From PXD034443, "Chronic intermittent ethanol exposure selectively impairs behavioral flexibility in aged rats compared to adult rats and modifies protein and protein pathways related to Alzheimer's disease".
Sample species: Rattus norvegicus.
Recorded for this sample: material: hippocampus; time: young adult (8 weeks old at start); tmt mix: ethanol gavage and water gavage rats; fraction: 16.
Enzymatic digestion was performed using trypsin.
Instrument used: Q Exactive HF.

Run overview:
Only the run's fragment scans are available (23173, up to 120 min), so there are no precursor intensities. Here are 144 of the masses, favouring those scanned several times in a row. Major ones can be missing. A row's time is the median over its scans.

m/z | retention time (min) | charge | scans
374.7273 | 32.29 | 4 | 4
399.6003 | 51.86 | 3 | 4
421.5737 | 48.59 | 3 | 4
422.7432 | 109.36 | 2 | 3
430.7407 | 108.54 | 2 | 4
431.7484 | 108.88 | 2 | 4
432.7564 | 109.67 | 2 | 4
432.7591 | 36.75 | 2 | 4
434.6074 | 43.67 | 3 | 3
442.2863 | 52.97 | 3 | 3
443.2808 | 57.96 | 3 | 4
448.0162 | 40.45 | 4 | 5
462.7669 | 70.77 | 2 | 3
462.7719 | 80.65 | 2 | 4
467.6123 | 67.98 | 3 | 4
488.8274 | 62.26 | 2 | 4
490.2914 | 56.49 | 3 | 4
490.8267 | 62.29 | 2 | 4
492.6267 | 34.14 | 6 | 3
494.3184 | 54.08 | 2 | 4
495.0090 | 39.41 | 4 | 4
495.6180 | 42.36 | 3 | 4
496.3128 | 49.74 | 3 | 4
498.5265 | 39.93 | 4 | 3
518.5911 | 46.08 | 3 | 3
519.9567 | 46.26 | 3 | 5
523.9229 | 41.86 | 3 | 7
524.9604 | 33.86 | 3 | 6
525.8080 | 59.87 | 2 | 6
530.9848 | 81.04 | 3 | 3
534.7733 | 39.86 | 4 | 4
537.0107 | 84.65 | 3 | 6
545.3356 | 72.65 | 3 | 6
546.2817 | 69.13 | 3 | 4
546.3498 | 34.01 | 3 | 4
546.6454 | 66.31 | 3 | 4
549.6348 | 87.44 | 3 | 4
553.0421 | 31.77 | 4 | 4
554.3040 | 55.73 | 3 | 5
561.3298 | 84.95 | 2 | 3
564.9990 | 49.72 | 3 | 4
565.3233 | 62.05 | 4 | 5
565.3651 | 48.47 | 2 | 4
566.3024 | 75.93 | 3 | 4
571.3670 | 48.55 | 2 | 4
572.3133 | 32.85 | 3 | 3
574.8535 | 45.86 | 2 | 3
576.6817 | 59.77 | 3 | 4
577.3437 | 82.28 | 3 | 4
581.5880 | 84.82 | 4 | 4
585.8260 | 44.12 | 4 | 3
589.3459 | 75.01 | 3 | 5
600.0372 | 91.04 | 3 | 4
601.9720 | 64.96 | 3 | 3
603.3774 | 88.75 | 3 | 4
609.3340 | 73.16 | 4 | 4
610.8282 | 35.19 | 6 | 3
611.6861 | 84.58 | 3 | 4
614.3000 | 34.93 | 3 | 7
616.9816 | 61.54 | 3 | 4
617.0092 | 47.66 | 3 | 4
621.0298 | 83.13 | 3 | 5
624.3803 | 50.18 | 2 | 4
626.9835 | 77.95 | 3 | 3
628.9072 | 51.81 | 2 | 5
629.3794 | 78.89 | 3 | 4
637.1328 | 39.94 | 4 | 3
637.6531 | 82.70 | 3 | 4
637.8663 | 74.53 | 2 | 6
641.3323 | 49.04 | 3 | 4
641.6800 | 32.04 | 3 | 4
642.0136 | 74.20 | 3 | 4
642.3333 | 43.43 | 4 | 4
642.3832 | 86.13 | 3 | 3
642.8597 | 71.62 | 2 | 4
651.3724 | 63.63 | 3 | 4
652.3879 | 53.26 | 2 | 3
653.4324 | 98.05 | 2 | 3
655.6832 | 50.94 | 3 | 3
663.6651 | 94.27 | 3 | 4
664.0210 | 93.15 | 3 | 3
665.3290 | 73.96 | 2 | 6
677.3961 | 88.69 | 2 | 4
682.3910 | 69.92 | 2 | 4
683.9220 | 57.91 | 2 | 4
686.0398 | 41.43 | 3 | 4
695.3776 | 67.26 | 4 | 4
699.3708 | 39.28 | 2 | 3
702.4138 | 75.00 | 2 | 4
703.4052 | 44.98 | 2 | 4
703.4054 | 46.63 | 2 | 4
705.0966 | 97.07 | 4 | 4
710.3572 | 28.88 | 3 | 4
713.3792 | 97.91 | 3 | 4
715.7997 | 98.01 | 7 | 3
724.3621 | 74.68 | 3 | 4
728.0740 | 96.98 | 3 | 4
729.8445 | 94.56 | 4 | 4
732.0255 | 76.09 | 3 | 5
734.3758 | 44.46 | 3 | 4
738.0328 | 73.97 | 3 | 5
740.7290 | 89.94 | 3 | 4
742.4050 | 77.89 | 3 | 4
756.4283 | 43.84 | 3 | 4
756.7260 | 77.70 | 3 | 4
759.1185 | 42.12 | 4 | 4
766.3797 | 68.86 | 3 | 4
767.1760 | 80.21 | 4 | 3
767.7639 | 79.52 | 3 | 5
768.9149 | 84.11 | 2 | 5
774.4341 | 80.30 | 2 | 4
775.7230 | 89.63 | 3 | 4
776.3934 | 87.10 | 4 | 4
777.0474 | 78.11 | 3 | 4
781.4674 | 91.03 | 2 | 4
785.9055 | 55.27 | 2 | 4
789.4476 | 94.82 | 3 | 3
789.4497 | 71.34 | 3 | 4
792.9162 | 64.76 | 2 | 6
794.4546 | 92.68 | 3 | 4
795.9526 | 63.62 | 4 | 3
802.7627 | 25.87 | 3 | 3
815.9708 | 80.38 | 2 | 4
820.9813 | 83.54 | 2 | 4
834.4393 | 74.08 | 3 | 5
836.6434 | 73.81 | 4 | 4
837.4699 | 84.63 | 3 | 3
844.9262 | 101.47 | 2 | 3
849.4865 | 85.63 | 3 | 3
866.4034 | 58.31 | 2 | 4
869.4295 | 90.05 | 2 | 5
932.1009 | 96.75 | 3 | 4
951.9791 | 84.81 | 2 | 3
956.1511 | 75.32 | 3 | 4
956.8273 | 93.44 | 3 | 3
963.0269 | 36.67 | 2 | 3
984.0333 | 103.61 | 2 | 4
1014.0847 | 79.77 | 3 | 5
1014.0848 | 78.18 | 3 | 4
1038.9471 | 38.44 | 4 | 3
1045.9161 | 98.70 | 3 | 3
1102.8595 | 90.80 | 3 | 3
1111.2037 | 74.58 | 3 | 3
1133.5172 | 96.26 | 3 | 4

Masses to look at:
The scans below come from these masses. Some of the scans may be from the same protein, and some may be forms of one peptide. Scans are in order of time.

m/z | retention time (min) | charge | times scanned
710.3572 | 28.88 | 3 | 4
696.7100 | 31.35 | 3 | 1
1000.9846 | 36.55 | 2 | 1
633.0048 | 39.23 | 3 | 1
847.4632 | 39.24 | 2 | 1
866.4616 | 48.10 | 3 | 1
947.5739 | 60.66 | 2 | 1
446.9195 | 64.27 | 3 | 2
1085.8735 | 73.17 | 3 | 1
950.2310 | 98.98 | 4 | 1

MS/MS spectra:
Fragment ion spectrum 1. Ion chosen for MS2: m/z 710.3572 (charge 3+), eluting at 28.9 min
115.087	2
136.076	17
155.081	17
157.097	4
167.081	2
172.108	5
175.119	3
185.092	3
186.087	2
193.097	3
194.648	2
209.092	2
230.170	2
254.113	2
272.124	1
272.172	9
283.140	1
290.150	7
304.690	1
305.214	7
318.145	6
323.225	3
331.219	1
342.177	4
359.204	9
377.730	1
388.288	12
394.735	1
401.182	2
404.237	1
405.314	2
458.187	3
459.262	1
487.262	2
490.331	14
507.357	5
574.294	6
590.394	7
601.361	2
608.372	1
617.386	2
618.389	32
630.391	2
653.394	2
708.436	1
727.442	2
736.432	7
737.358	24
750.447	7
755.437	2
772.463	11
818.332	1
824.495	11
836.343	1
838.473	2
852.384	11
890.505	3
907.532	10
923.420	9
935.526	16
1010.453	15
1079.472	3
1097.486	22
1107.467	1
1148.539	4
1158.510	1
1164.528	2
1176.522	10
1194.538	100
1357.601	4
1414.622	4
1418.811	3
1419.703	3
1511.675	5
Matched peaks:
175.119 → y(1)
359.204 → y(3)
487.262 → y(4)
574.294 → y(5)
737.358 → y(6)
852.384 → y(7)
923.420 → y(8)
1010.453 → y(9)
1097.486 → y(10)
1194.538 → y(11)
1357.601 → y(12)
1414.622 → y(13)
1511.675 → y(14)
490.331 → b(2)
618.389 → b(3)
772.463 → b(5)
935.526 → b(6)
342.177 → y(3)-NH3
1079.472 → y(10)-H2O
1176.522 → y(11)-H2O
601.361 → b(3)-NH3
755.437 → b(5)-NH3
377.730 → b(5)-H2O^2+
459.262 → b(6)-H2O^2+
405.314 → a(1)
590.394 → a(3)
907.532 → a(6)
155.081 → internal-PG
157.097 → internal-PS-CO
167.081 → internal-PS-H2O
185.092 → internal-PS
186.087 → internal-GQ
254.113 → internal-PSS-H2O
272.124 → internal-PSS
283.140 → internal-GQP
318.145 → internal-PGY
458.187 → internal-PSSAD
136.076 → Y immonium
305.214 → cleaved tag
Peptide: K[+304.2071]GQPGYPSSADYSQPSR - 0.75 / [+304.2071]-KGQPGYPSSADYSQPSR - 0.20
Same sequence; the site is what is uncertain.

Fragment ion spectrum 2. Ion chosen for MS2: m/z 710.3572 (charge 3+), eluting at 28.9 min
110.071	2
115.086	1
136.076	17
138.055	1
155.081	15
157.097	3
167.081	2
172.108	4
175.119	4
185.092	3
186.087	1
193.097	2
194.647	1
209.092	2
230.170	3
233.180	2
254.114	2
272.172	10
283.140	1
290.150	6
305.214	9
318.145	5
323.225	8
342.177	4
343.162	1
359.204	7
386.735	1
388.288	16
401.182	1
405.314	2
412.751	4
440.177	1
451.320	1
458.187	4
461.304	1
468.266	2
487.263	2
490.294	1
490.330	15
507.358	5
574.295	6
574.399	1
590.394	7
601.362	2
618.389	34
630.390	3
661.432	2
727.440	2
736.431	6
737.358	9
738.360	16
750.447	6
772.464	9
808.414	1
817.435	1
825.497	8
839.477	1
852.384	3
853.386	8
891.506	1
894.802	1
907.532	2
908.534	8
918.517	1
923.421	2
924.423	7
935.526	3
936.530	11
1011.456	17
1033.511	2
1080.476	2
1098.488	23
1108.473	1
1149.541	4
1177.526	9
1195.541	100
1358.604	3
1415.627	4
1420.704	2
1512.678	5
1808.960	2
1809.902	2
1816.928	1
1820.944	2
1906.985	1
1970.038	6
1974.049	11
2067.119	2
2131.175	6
Matched peaks:
175.119 → y(1)
359.204 → y(3)
487.263 → y(4)
574.295 → y(5)
737.358 → y(6)
852.384 → y(7)
923.421 → y(8)
490.330 → b(2)
618.389 → b(3)
772.464 → b(5)
386.735 → b(5)^2+
935.526 → b(6)
468.266 → b(6)^2+
342.177 → y(3)-NH3
601.362 → b(3)-NH3
405.314 → a(1)
590.394 → a(3)
907.532 → a(6)
283.140 → internal-GQP
318.145 → internal-PGY
343.162 → internal-PSSA
458.187 → internal-PSSAD
136.076 → Y immonium
305.214 → cleaved tag
Peptide: K[+304.2071]GQPGYPSSADYSQPSR - 0.98

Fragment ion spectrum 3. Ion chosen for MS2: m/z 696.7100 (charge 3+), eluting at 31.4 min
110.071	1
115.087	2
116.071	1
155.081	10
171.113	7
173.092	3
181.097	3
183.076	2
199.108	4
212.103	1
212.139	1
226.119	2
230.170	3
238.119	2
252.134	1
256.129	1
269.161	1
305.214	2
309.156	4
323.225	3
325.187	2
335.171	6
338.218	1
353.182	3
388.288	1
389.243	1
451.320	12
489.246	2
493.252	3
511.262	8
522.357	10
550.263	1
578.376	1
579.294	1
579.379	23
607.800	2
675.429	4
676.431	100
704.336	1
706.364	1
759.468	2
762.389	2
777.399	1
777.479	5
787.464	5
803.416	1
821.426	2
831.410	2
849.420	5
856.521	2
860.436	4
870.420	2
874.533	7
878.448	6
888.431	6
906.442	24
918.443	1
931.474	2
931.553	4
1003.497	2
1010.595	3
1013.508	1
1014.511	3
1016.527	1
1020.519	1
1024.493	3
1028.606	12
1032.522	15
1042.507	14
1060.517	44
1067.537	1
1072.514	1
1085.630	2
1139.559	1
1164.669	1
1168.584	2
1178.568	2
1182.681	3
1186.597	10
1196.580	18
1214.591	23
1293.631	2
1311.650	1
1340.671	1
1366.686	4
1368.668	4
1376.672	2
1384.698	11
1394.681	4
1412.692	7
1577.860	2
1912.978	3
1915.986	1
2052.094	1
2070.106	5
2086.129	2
Matched peaks:
451.320 → y(1)
522.357 → y(2)
579.379 → y(3)
676.431 → y(4)
777.479 → y(5)
389.243 → y(5)^2+
874.533 → y(6)
931.553 → y(7)
1028.606 → y(8)
1085.630 → y(9)
1182.681 → y(10)
1577.860 → y(15)
511.262 → b(5)
762.389 → b(8)
849.420 → b(9)
906.442 → b(10)
1003.497 → b(11)
1060.517 → b(12)
579.294 → b(13)^2+
1214.591 → b(14)
607.800 → b(14)^2+
1311.650 → b(15)
1412.692 → b(16)
759.468 → y(5)-H2O
856.521 → y(6)-H2O
1010.595 → y(8)-H2O
1164.669 → y(10)-H2O
183.076 → b(2)-H2O
493.252 → b(5)-H2O
831.410 → b(9)-H2O
888.431 → b(10)-H2O
1042.507 → b(12)-H2O
1139.559 → b(13)-H2O
1196.580 → b(14)-H2O
1293.631 → b(15)-H2O
1394.681 → b(16)-H2O
173.092 → a(2)
821.426 → a(9)
878.448 → a(10)
1032.522 → a(12)
1186.597 → a(14)
1384.698 → a(16)
155.081 → internal-GP
171.113 → internal-PT-CO
181.097 → internal-PT-H2O
199.108 → internal-PT
212.103 → internal-GPG
226.119 → internal-AGP
238.119 → internal-GPT-H2O
252.134 → internal-PPG
256.129 → internal-GPT
309.156 → internal-GPGP
353.182 → internal-PGPT
305.214 → cleaved tag
Peptide: EAGPRPPGSGPGPGPTPGAK[+304.2071] - 0.99

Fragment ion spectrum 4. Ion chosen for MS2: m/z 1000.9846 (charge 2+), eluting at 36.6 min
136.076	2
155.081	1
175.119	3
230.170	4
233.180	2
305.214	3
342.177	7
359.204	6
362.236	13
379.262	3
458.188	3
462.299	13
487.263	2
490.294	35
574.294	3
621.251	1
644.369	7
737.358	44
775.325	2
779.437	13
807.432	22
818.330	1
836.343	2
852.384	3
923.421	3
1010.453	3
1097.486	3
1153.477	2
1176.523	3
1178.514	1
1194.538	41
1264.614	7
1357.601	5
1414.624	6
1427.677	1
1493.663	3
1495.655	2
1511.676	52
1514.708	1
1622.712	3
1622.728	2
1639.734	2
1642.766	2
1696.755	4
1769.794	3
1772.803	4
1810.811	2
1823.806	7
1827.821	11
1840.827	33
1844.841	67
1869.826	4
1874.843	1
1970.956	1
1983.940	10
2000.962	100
Compared with scan 2, this peptide measures about 128.10 Da lighter. The peaks in common include scan 2's y(1), y(3), y(4), y(5), y(6), y(7) and y(8). Moved by the same mass: scan 2's b(2) to 362.236 (b(1) here), b(3) to 490.294 (b(2) here), b(5) to 644.369 (b(4) here), b(6) to 807.432 (b(5) here).
Matched peaks:
175.119 → y(1)
359.204 → y(3)
487.263 → y(4)
574.294 → y(5)
737.358 → y(6)
852.384 → y(7)
923.421 → y(8)
1010.453 → y(9)
1097.486 → y(10)
1194.538 → y(11)
1357.601 → y(12)
1414.624 → y(13)
1511.676 → y(14)
1639.734 → y(15)
362.236 → b(1)
490.294 → b(2)
644.369 → b(4)
807.432 → b(5)
1264.614 → b(10)
1427.677 → b(11)
1514.708 → b(12)
1642.766 → b(13)
342.177 → y(3)-NH3
1176.523 → y(11)-H2O
1493.663 → y(14)-H2O
1622.712 → y(15)-NH3
462.299 → a(2)
779.437 → a(5)
2000.962 → precursor
155.081 → internal-PG
458.188 → internal-PSSAD
621.251 → internal-PSSADY
136.076 → Y immonium
305.214 → cleaved tag
Peptide: [+304.2071]-GQPGYPSSADYSQPSR - 0.99

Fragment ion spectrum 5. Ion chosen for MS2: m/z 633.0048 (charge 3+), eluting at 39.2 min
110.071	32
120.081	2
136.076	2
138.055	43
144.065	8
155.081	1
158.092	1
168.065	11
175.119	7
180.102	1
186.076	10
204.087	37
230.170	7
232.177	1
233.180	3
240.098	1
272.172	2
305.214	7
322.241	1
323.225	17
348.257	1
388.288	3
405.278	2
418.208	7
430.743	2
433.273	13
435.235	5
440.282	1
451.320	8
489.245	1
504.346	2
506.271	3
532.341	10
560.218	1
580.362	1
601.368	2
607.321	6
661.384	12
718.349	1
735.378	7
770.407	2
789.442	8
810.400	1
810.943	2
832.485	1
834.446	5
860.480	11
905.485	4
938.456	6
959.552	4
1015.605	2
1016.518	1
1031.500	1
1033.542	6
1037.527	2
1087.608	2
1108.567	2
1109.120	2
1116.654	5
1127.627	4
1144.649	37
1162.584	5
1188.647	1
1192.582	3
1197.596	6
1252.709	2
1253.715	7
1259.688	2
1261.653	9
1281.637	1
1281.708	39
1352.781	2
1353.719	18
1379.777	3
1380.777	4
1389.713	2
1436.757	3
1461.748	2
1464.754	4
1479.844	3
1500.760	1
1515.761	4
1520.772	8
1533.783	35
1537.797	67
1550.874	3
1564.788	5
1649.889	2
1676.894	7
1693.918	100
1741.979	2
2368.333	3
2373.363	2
Matched peaks:
175.119 → y(1)
435.235 → y(3)
506.271 → y(4)
607.321 → y(5)
735.378 → y(6)
834.446 → y(7)
905.485 → y(8)
1033.542 → y(9)
1162.584 → y(10)
1261.653 → y(11)
433.273 → b(1)
532.341 → b(2)
661.384 → b(3)
789.442 → b(4)
860.480 → b(5)
959.552 → b(6)
1087.608 → b(7)
1188.647 → b(8)
1259.688 → b(9)
158.092 → y(1)-NH3
418.208 → y(3)-NH3
489.245 → y(4)-NH3
718.349 → y(6)-NH3
1016.518 → y(9)-NH3
405.278 → a(1)
504.346 → a(2)
832.485 → a(5)
138.055 → ox HexNAc fragment
144.065 → ox HexNAc fragment
168.065 → ox HexNAc-2H2O
186.076 → ox HexNAc-H2O
204.087 → ox HexNAc
1693.918 → Y0
136.076 → Y immonium
305.214 → cleaved tag
Peptide: [+304.2071]-QVEQAVQT[+203.0794]APYR - 0.90

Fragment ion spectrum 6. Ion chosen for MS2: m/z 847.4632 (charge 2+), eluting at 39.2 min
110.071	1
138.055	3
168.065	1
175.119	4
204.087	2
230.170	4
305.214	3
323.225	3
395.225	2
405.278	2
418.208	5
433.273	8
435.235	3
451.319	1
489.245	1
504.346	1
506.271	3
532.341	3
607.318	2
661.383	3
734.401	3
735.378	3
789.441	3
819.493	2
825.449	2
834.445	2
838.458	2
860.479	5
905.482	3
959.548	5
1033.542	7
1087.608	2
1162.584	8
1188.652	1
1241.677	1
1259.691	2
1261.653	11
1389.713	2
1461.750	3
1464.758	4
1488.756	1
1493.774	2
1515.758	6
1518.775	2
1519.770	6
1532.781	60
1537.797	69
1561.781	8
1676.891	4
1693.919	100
Matched peaks:
175.119 → y(1)
435.235 → y(3)
506.271 → y(4)
607.318 → y(5)
735.378 → y(6)
834.445 → y(7)
905.482 → y(8)
1033.542 → y(9)
1162.584 → y(10)
1261.653 → y(11)
433.273 → b(1)
532.341 → b(2)
661.383 → b(3)
789.441 → b(4)
860.479 → b(5)
959.548 → b(6)
1087.608 → b(7)
1188.652 → b(8)
1259.691 → b(9)
418.208 → y(3)-NH3
489.245 → y(4)-NH3
1241.677 → b(9)-H2O
405.278 → a(1)
504.346 → a(2)
838.458 → precursor-H2O^2+
1693.919 → precursor
305.214 → cleaved tag
Peptide: [+304.2071]-QVEQAVQTAPYR - 0.99

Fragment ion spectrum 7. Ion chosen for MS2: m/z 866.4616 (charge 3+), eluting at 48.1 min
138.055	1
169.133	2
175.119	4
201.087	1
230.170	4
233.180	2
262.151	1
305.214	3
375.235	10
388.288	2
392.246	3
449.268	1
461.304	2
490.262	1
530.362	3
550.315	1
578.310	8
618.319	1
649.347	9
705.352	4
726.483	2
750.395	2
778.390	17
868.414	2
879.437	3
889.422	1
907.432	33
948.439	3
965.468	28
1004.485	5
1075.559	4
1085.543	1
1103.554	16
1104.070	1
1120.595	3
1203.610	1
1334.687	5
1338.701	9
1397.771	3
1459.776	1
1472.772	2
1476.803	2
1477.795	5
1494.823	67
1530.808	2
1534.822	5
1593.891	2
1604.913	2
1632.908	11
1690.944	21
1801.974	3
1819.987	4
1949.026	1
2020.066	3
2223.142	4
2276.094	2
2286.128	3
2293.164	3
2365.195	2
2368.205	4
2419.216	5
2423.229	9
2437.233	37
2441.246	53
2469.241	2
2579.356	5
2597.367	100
Matched peaks:
175.119 → y(1)
262.151 → y(2)
375.235 → y(3)
490.262 → y(4)
618.319 → y(5)
705.352 → y(6)
868.414 → y(7)
965.468 → y(8)
1397.771 → y(9)
1494.823 → y(10)
1593.891 → y(11)
1690.944 → y(12)
1819.987 → y(13)
1949.026 → y(14)
2020.066 → y(15)
392.246 → b(1)
449.268 → b(2)
578.310 → b(3)
649.347 → b(4)
778.390 → b(5)
907.432 → b(6)
1004.485 → b(7)
1103.554 → b(8)
1632.908 → b(10)
2223.142 → b(15)
948.439 → y(8)-NH3
1476.803 → y(10)-H2O
1477.795 → y(10)-NH3
1801.974 → y(13)-H2O
889.422 → b(6)-H2O
1085.543 → b(8)-H2O
1203.610 → b(17)-NH3^2+
550.315 → a(3)
750.395 → a(5)
879.437 → a(6)
1075.559 → a(8)
1604.913 → a(10)
2597.367 → precursor
201.087 → internal-EA
530.362 → internal-PK[+304.2071]
726.483 → internal-PVPK[+304.2071]
305.214 → cleaved tag
Peptide: [+304.2071]-SGEAEEPVPK[+304.2071]PYSQDLSR - 0.99

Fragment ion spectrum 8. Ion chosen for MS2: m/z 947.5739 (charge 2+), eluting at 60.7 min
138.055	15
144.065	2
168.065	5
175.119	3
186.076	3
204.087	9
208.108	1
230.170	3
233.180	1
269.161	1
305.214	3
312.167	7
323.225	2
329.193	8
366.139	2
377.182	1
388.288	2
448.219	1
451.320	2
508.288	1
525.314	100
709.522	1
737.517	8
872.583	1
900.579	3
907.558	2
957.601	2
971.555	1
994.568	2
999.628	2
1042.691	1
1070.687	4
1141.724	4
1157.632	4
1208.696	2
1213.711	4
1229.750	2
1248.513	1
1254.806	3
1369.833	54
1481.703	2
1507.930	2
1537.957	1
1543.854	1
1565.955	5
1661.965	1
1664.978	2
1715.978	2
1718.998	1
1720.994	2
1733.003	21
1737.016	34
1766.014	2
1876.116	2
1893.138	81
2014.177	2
Matched peaks:
175.119 → y(1)
329.193 → y(3)
525.314 → y(5)
994.568 → y(10)
1157.632 → y(11)
737.517 → b(1)
900.579 → b(2)
957.601 → b(3)
1070.687 → b(4)
1141.724 → b(5)
1254.806 → b(6)
1369.833 → b(7)
1565.955 → b(9)
312.167 → y(3)-NH3
508.288 → y(5)-NH3
709.522 → a(1)
872.583 → a(2)
1042.691 → a(4)
1537.957 → a(9)
305.214 → cleaved tag
Peptide: [+304.2071]-K[+304.2071]YGLALDPVPGR - 0.99

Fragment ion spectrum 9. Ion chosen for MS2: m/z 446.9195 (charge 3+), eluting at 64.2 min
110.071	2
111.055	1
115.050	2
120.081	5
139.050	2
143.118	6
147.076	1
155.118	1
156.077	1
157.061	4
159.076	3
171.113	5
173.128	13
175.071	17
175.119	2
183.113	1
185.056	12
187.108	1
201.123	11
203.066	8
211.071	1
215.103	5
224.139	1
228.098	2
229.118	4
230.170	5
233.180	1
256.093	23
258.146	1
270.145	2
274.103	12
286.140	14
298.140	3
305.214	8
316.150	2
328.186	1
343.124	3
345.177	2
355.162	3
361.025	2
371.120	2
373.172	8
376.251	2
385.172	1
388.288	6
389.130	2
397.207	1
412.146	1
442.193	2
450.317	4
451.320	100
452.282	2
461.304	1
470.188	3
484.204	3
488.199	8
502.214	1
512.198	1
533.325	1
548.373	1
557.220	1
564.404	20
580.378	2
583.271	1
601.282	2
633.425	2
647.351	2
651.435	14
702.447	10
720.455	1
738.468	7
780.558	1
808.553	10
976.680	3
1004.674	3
Matched peaks:
451.320 → y(1)
564.404 → y(2)
651.435 → y(3)
738.468 → y(4)
533.325 → y(7)^2+
203.066 → b(2)
274.103 → b(3)
373.172 → b(4)
488.199 → b(5)
601.282 → b(6)
633.425 → y(3)-H2O
720.455 → y(4)-H2O
185.056 → b(2)-H2O
256.093 → b(3)-H2O
355.162 → b(4)-H2O
470.188 → b(5)-H2O
583.271 → b(6)-H2O
175.071 → a(2)
345.177 → a(4)
143.118 → internal-AV-CO
159.076 → internal-SA
171.113 → internal-AV
173.128 → internal-LS-CO
183.113 → internal-LS-H2O
187.108 → internal-VD-CO
201.123 → internal-LS
215.103 → internal-VD
229.118 → internal-DL
258.146 → internal-SAV
286.140 → internal-AVD
298.140 → internal-DLS-H2O
316.150 → internal-DLS
328.186 → internal-VDL
305.214 → cleaved tag
Peptide: DSAVDLSSLK[+304.2071] - 0.99

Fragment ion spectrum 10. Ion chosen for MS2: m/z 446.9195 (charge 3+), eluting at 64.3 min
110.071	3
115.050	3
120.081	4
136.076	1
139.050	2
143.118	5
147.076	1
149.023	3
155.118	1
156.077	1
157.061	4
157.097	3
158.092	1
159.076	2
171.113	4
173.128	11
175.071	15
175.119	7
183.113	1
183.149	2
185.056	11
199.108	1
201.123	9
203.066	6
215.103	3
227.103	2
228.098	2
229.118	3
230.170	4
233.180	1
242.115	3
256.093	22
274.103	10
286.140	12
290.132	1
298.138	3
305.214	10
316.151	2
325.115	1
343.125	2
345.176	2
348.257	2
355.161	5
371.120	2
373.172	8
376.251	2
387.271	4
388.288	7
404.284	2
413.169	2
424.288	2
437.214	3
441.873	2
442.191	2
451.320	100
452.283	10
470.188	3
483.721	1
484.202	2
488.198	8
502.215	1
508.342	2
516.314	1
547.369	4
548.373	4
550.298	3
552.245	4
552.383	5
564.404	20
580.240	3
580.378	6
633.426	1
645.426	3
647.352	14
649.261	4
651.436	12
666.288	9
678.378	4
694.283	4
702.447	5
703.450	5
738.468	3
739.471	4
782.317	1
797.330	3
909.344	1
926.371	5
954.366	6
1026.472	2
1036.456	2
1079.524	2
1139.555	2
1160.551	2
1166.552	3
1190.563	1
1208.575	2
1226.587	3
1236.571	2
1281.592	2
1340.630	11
The same precursor as scan 9 and at about the same time. The peaks in common include scan 9's b(2), b(3), b(4), b(5), y(1), y(2), y(3) and y(4).
Matched peaks:
451.320 → y(1)
564.404 → y(2)
651.436 → y(3)
738.468 → y(4)
203.066 → b(2)
274.103 → b(3)
373.172 → b(4)
488.198 → b(5)
633.426 → y(3)-H2O
185.056 → b(2)-H2O
256.093 → b(3)-H2O
355.161 → b(4)-H2O
470.188 → b(5)-H2O
175.071 → a(2)
345.176 → a(4)
143.118 → internal-AV-CO
159.076 → internal-SA
171.113 → internal-AV
173.128 → internal-LS-CO
183.113 → internal-LS-H2O
201.123 → internal-LS
215.103 → internal-VD
229.118 → internal-DL
286.140 → internal-AVD
298.138 → internal-DLS-H2O
316.151 → internal-DLS
305.214 → cleaved tag
Peptide: DSAVDLSSLK[+304.2071] - 0.99

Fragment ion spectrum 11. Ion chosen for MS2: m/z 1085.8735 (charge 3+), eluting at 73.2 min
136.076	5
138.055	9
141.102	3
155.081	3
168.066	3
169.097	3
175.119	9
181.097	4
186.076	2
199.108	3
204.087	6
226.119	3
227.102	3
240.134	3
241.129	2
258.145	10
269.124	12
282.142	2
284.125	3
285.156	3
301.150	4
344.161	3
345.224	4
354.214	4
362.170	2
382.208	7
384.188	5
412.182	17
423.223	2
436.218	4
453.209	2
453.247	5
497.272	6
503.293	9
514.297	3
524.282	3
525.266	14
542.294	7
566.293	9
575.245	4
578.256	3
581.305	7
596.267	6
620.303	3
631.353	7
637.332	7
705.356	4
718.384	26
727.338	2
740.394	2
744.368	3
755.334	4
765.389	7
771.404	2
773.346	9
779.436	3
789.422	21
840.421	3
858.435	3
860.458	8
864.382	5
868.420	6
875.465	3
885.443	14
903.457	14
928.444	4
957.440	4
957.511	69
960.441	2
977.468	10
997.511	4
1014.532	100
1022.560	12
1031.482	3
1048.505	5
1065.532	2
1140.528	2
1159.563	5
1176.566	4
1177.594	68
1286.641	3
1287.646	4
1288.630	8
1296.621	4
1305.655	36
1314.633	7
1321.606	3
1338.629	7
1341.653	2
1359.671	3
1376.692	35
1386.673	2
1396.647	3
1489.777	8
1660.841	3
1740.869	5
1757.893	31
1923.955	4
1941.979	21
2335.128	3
Matched peaks:
175.119 → y(1)
345.224 → y(3)
503.293 → y(5)
631.353 → y(6)
718.384 → y(7)
789.422 → y(8)
860.458 → y(9)
957.511 → y(10)
1014.532 → y(11)
1177.594 → y(12)
1305.655 → y(13)
1376.692 → y(14)
1489.777 → y(15)
1660.841 → y(17)
1757.893 → y(18)
1941.979 → y(20)
258.145 → b(3)
542.294 → b(6)
740.394 → b(8)
903.457 → b(9)
1314.633 → b(13)
771.404 → y(8)-H2O
997.511 → y(11)-NH3
1287.646 → y(13)-H2O
1288.630 → y(13)-NH3
1359.671 → y(14)-NH3
1740.869 → y(18)-NH3
1923.955 → y(20)-H2O
2335.128 → y(24)-H2O
240.134 → b(3)-H2O
524.282 → b(6)-H2O
525.266 → b(6)-NH3
885.443 → b(9)-H2O
1296.621 → b(13)-H2O
514.297 → a(6)
875.465 → a(9)
1286.641 → a(13)
141.102 → internal-PA-CO
155.081 → internal-PG
169.097 → internal-PA
181.097 → internal-PT-H2O
199.108 → internal-PT
226.119 → internal-QP
227.102 → internal-PE
269.124 → internal-GNP
282.142 → internal-PSP
284.125 → internal-PEG
285.156 → internal-LGN
344.161 → internal-PTY-H2O
362.170 → internal-PTY
382.208 → internal-LGNP
412.182 → internal-PEGQ
453.209 → internal-PSPGN
453.247 → internal-PGNLA
566.293 → internal-PSPGNL
581.305 → internal-PGNLAQ
596.267 → internal-PEGQPS
136.076 → Y immonium
Peptide: SGLLGNPTYPEGQPSPGNLAQYGPAASQGTAVR - 0.99

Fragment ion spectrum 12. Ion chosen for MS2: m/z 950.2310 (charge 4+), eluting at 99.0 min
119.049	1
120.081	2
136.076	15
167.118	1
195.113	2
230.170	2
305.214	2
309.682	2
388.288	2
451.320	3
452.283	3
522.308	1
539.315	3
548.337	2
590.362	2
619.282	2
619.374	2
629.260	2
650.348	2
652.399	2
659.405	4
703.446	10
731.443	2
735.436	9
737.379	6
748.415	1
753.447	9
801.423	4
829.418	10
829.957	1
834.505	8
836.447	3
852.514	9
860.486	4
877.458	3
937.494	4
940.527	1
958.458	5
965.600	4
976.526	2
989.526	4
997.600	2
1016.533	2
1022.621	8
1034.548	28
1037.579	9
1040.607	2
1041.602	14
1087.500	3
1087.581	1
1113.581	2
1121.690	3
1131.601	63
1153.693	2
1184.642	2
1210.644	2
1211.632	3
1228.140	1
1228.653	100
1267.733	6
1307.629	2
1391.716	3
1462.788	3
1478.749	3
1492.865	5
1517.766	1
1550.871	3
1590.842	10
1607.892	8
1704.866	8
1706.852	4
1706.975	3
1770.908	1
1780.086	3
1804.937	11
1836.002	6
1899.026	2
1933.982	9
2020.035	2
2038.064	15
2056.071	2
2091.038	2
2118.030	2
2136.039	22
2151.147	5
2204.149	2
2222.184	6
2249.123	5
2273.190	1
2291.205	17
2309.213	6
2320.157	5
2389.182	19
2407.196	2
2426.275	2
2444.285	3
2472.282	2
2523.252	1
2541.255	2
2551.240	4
Matched peaks:
650.348 → y(6)
737.379 → y(7)
836.447 → y(8)
937.494 → y(9)
1034.548 → y(10)
1131.601 → y(11)
1228.653 → y(12)
1391.716 → y(13)
1478.749 → y(14)
452.283 → b(1)
619.282 → b(2)
829.418 → b(4)
958.458 → b(5)
1087.500 → b(6)
1590.842 → b(8)
1804.937 → b(10)
1933.982 → b(11)
2136.039 → b(13)
2249.123 → b(14)
2320.157 → b(15)
2407.196 → b(16)
1016.533 → y(10)-H2O
1113.581 → y(11)-H2O
1210.644 → y(12)-H2O
1211.632 → y(12)-NH3
731.443 → b(4)-H3PO4
860.486 → b(5)-H3PO4
989.526 → b(6)-H3PO4
1492.865 → b(8)-H3PO4
1607.892 → b(9)-H3PO4
1706.975 → b(10)-H3PO4
1836.002 → b(11)-H3PO4
2038.064 → b(13)-H3PO4
2118.030 → b(13)-H2O
2151.147 → b(14)-H3PO4
2222.184 → b(15)-H3PO4
2309.213 → b(16)-H3PO4
2389.182 → b(16)-H2O
2472.282 → b(17)-H3PO4
801.423 → a(4)
167.118 → internal-PP-CO
195.113 → internal-PP
548.337 → internal-K[+304.2071]D
619.374 → internal-AK[+304.2071]D
748.415 → internal-EAK[+304.2071]D
120.081 → F immonium
136.076 → Y immonium
305.214 → cleaved tag
Peptide: [+304.2071]-FS[+79.9663]PIEEAK[+304.2071]DVESDLASYPPPTVSSSLTSR - 0.95

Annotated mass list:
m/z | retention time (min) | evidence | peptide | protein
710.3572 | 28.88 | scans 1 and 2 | K[+304.2071]GQPGYPSSADYSQPSR | Bsn
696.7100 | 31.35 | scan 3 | EAGPRPPGSGPGPGPTPGAK[+304.2071] | Bsn
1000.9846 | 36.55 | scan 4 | [+304.2071]-GQPGYPSSADYSQPSR | Bsn
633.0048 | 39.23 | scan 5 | [+304.2071]-QVEQAVQT[+203.0794]APYR | Bsn
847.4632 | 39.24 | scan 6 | [+304.2071]-QVEQAVQTAPYR | Bsn
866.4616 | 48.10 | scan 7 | [+304.2071]-SGEAEEPVPK[+304.2071]PYSQDLSR | Bsn
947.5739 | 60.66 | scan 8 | [+304.2071]-K[+304.2071]YGLALDPVPGR | Bsn
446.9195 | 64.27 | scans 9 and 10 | DSAVDLSSLK[+304.2071] | Bsn
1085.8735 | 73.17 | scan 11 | SGLLGNPTYPEGQPSPGNLAQYGPAASQGTAVR | Bsn
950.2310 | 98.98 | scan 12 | [+304.2071]-FS[+79.9663]PIEEAK[+304.2071]DVESDLASYPPPTVSSSLTSR | Bsn

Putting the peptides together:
- Scans 1, 2, 3, 4, 5, 6, 7, 8, 9, 10, 11 and 12: 9 peptides of Protein bassoon (Bsn, O88778). These scans cover residues 391-410, 655-672, 1686-1697, 1769-1780, 2004-2013, 2139-2171, 3367-3395 and 3689-3705 of its 3938 residues.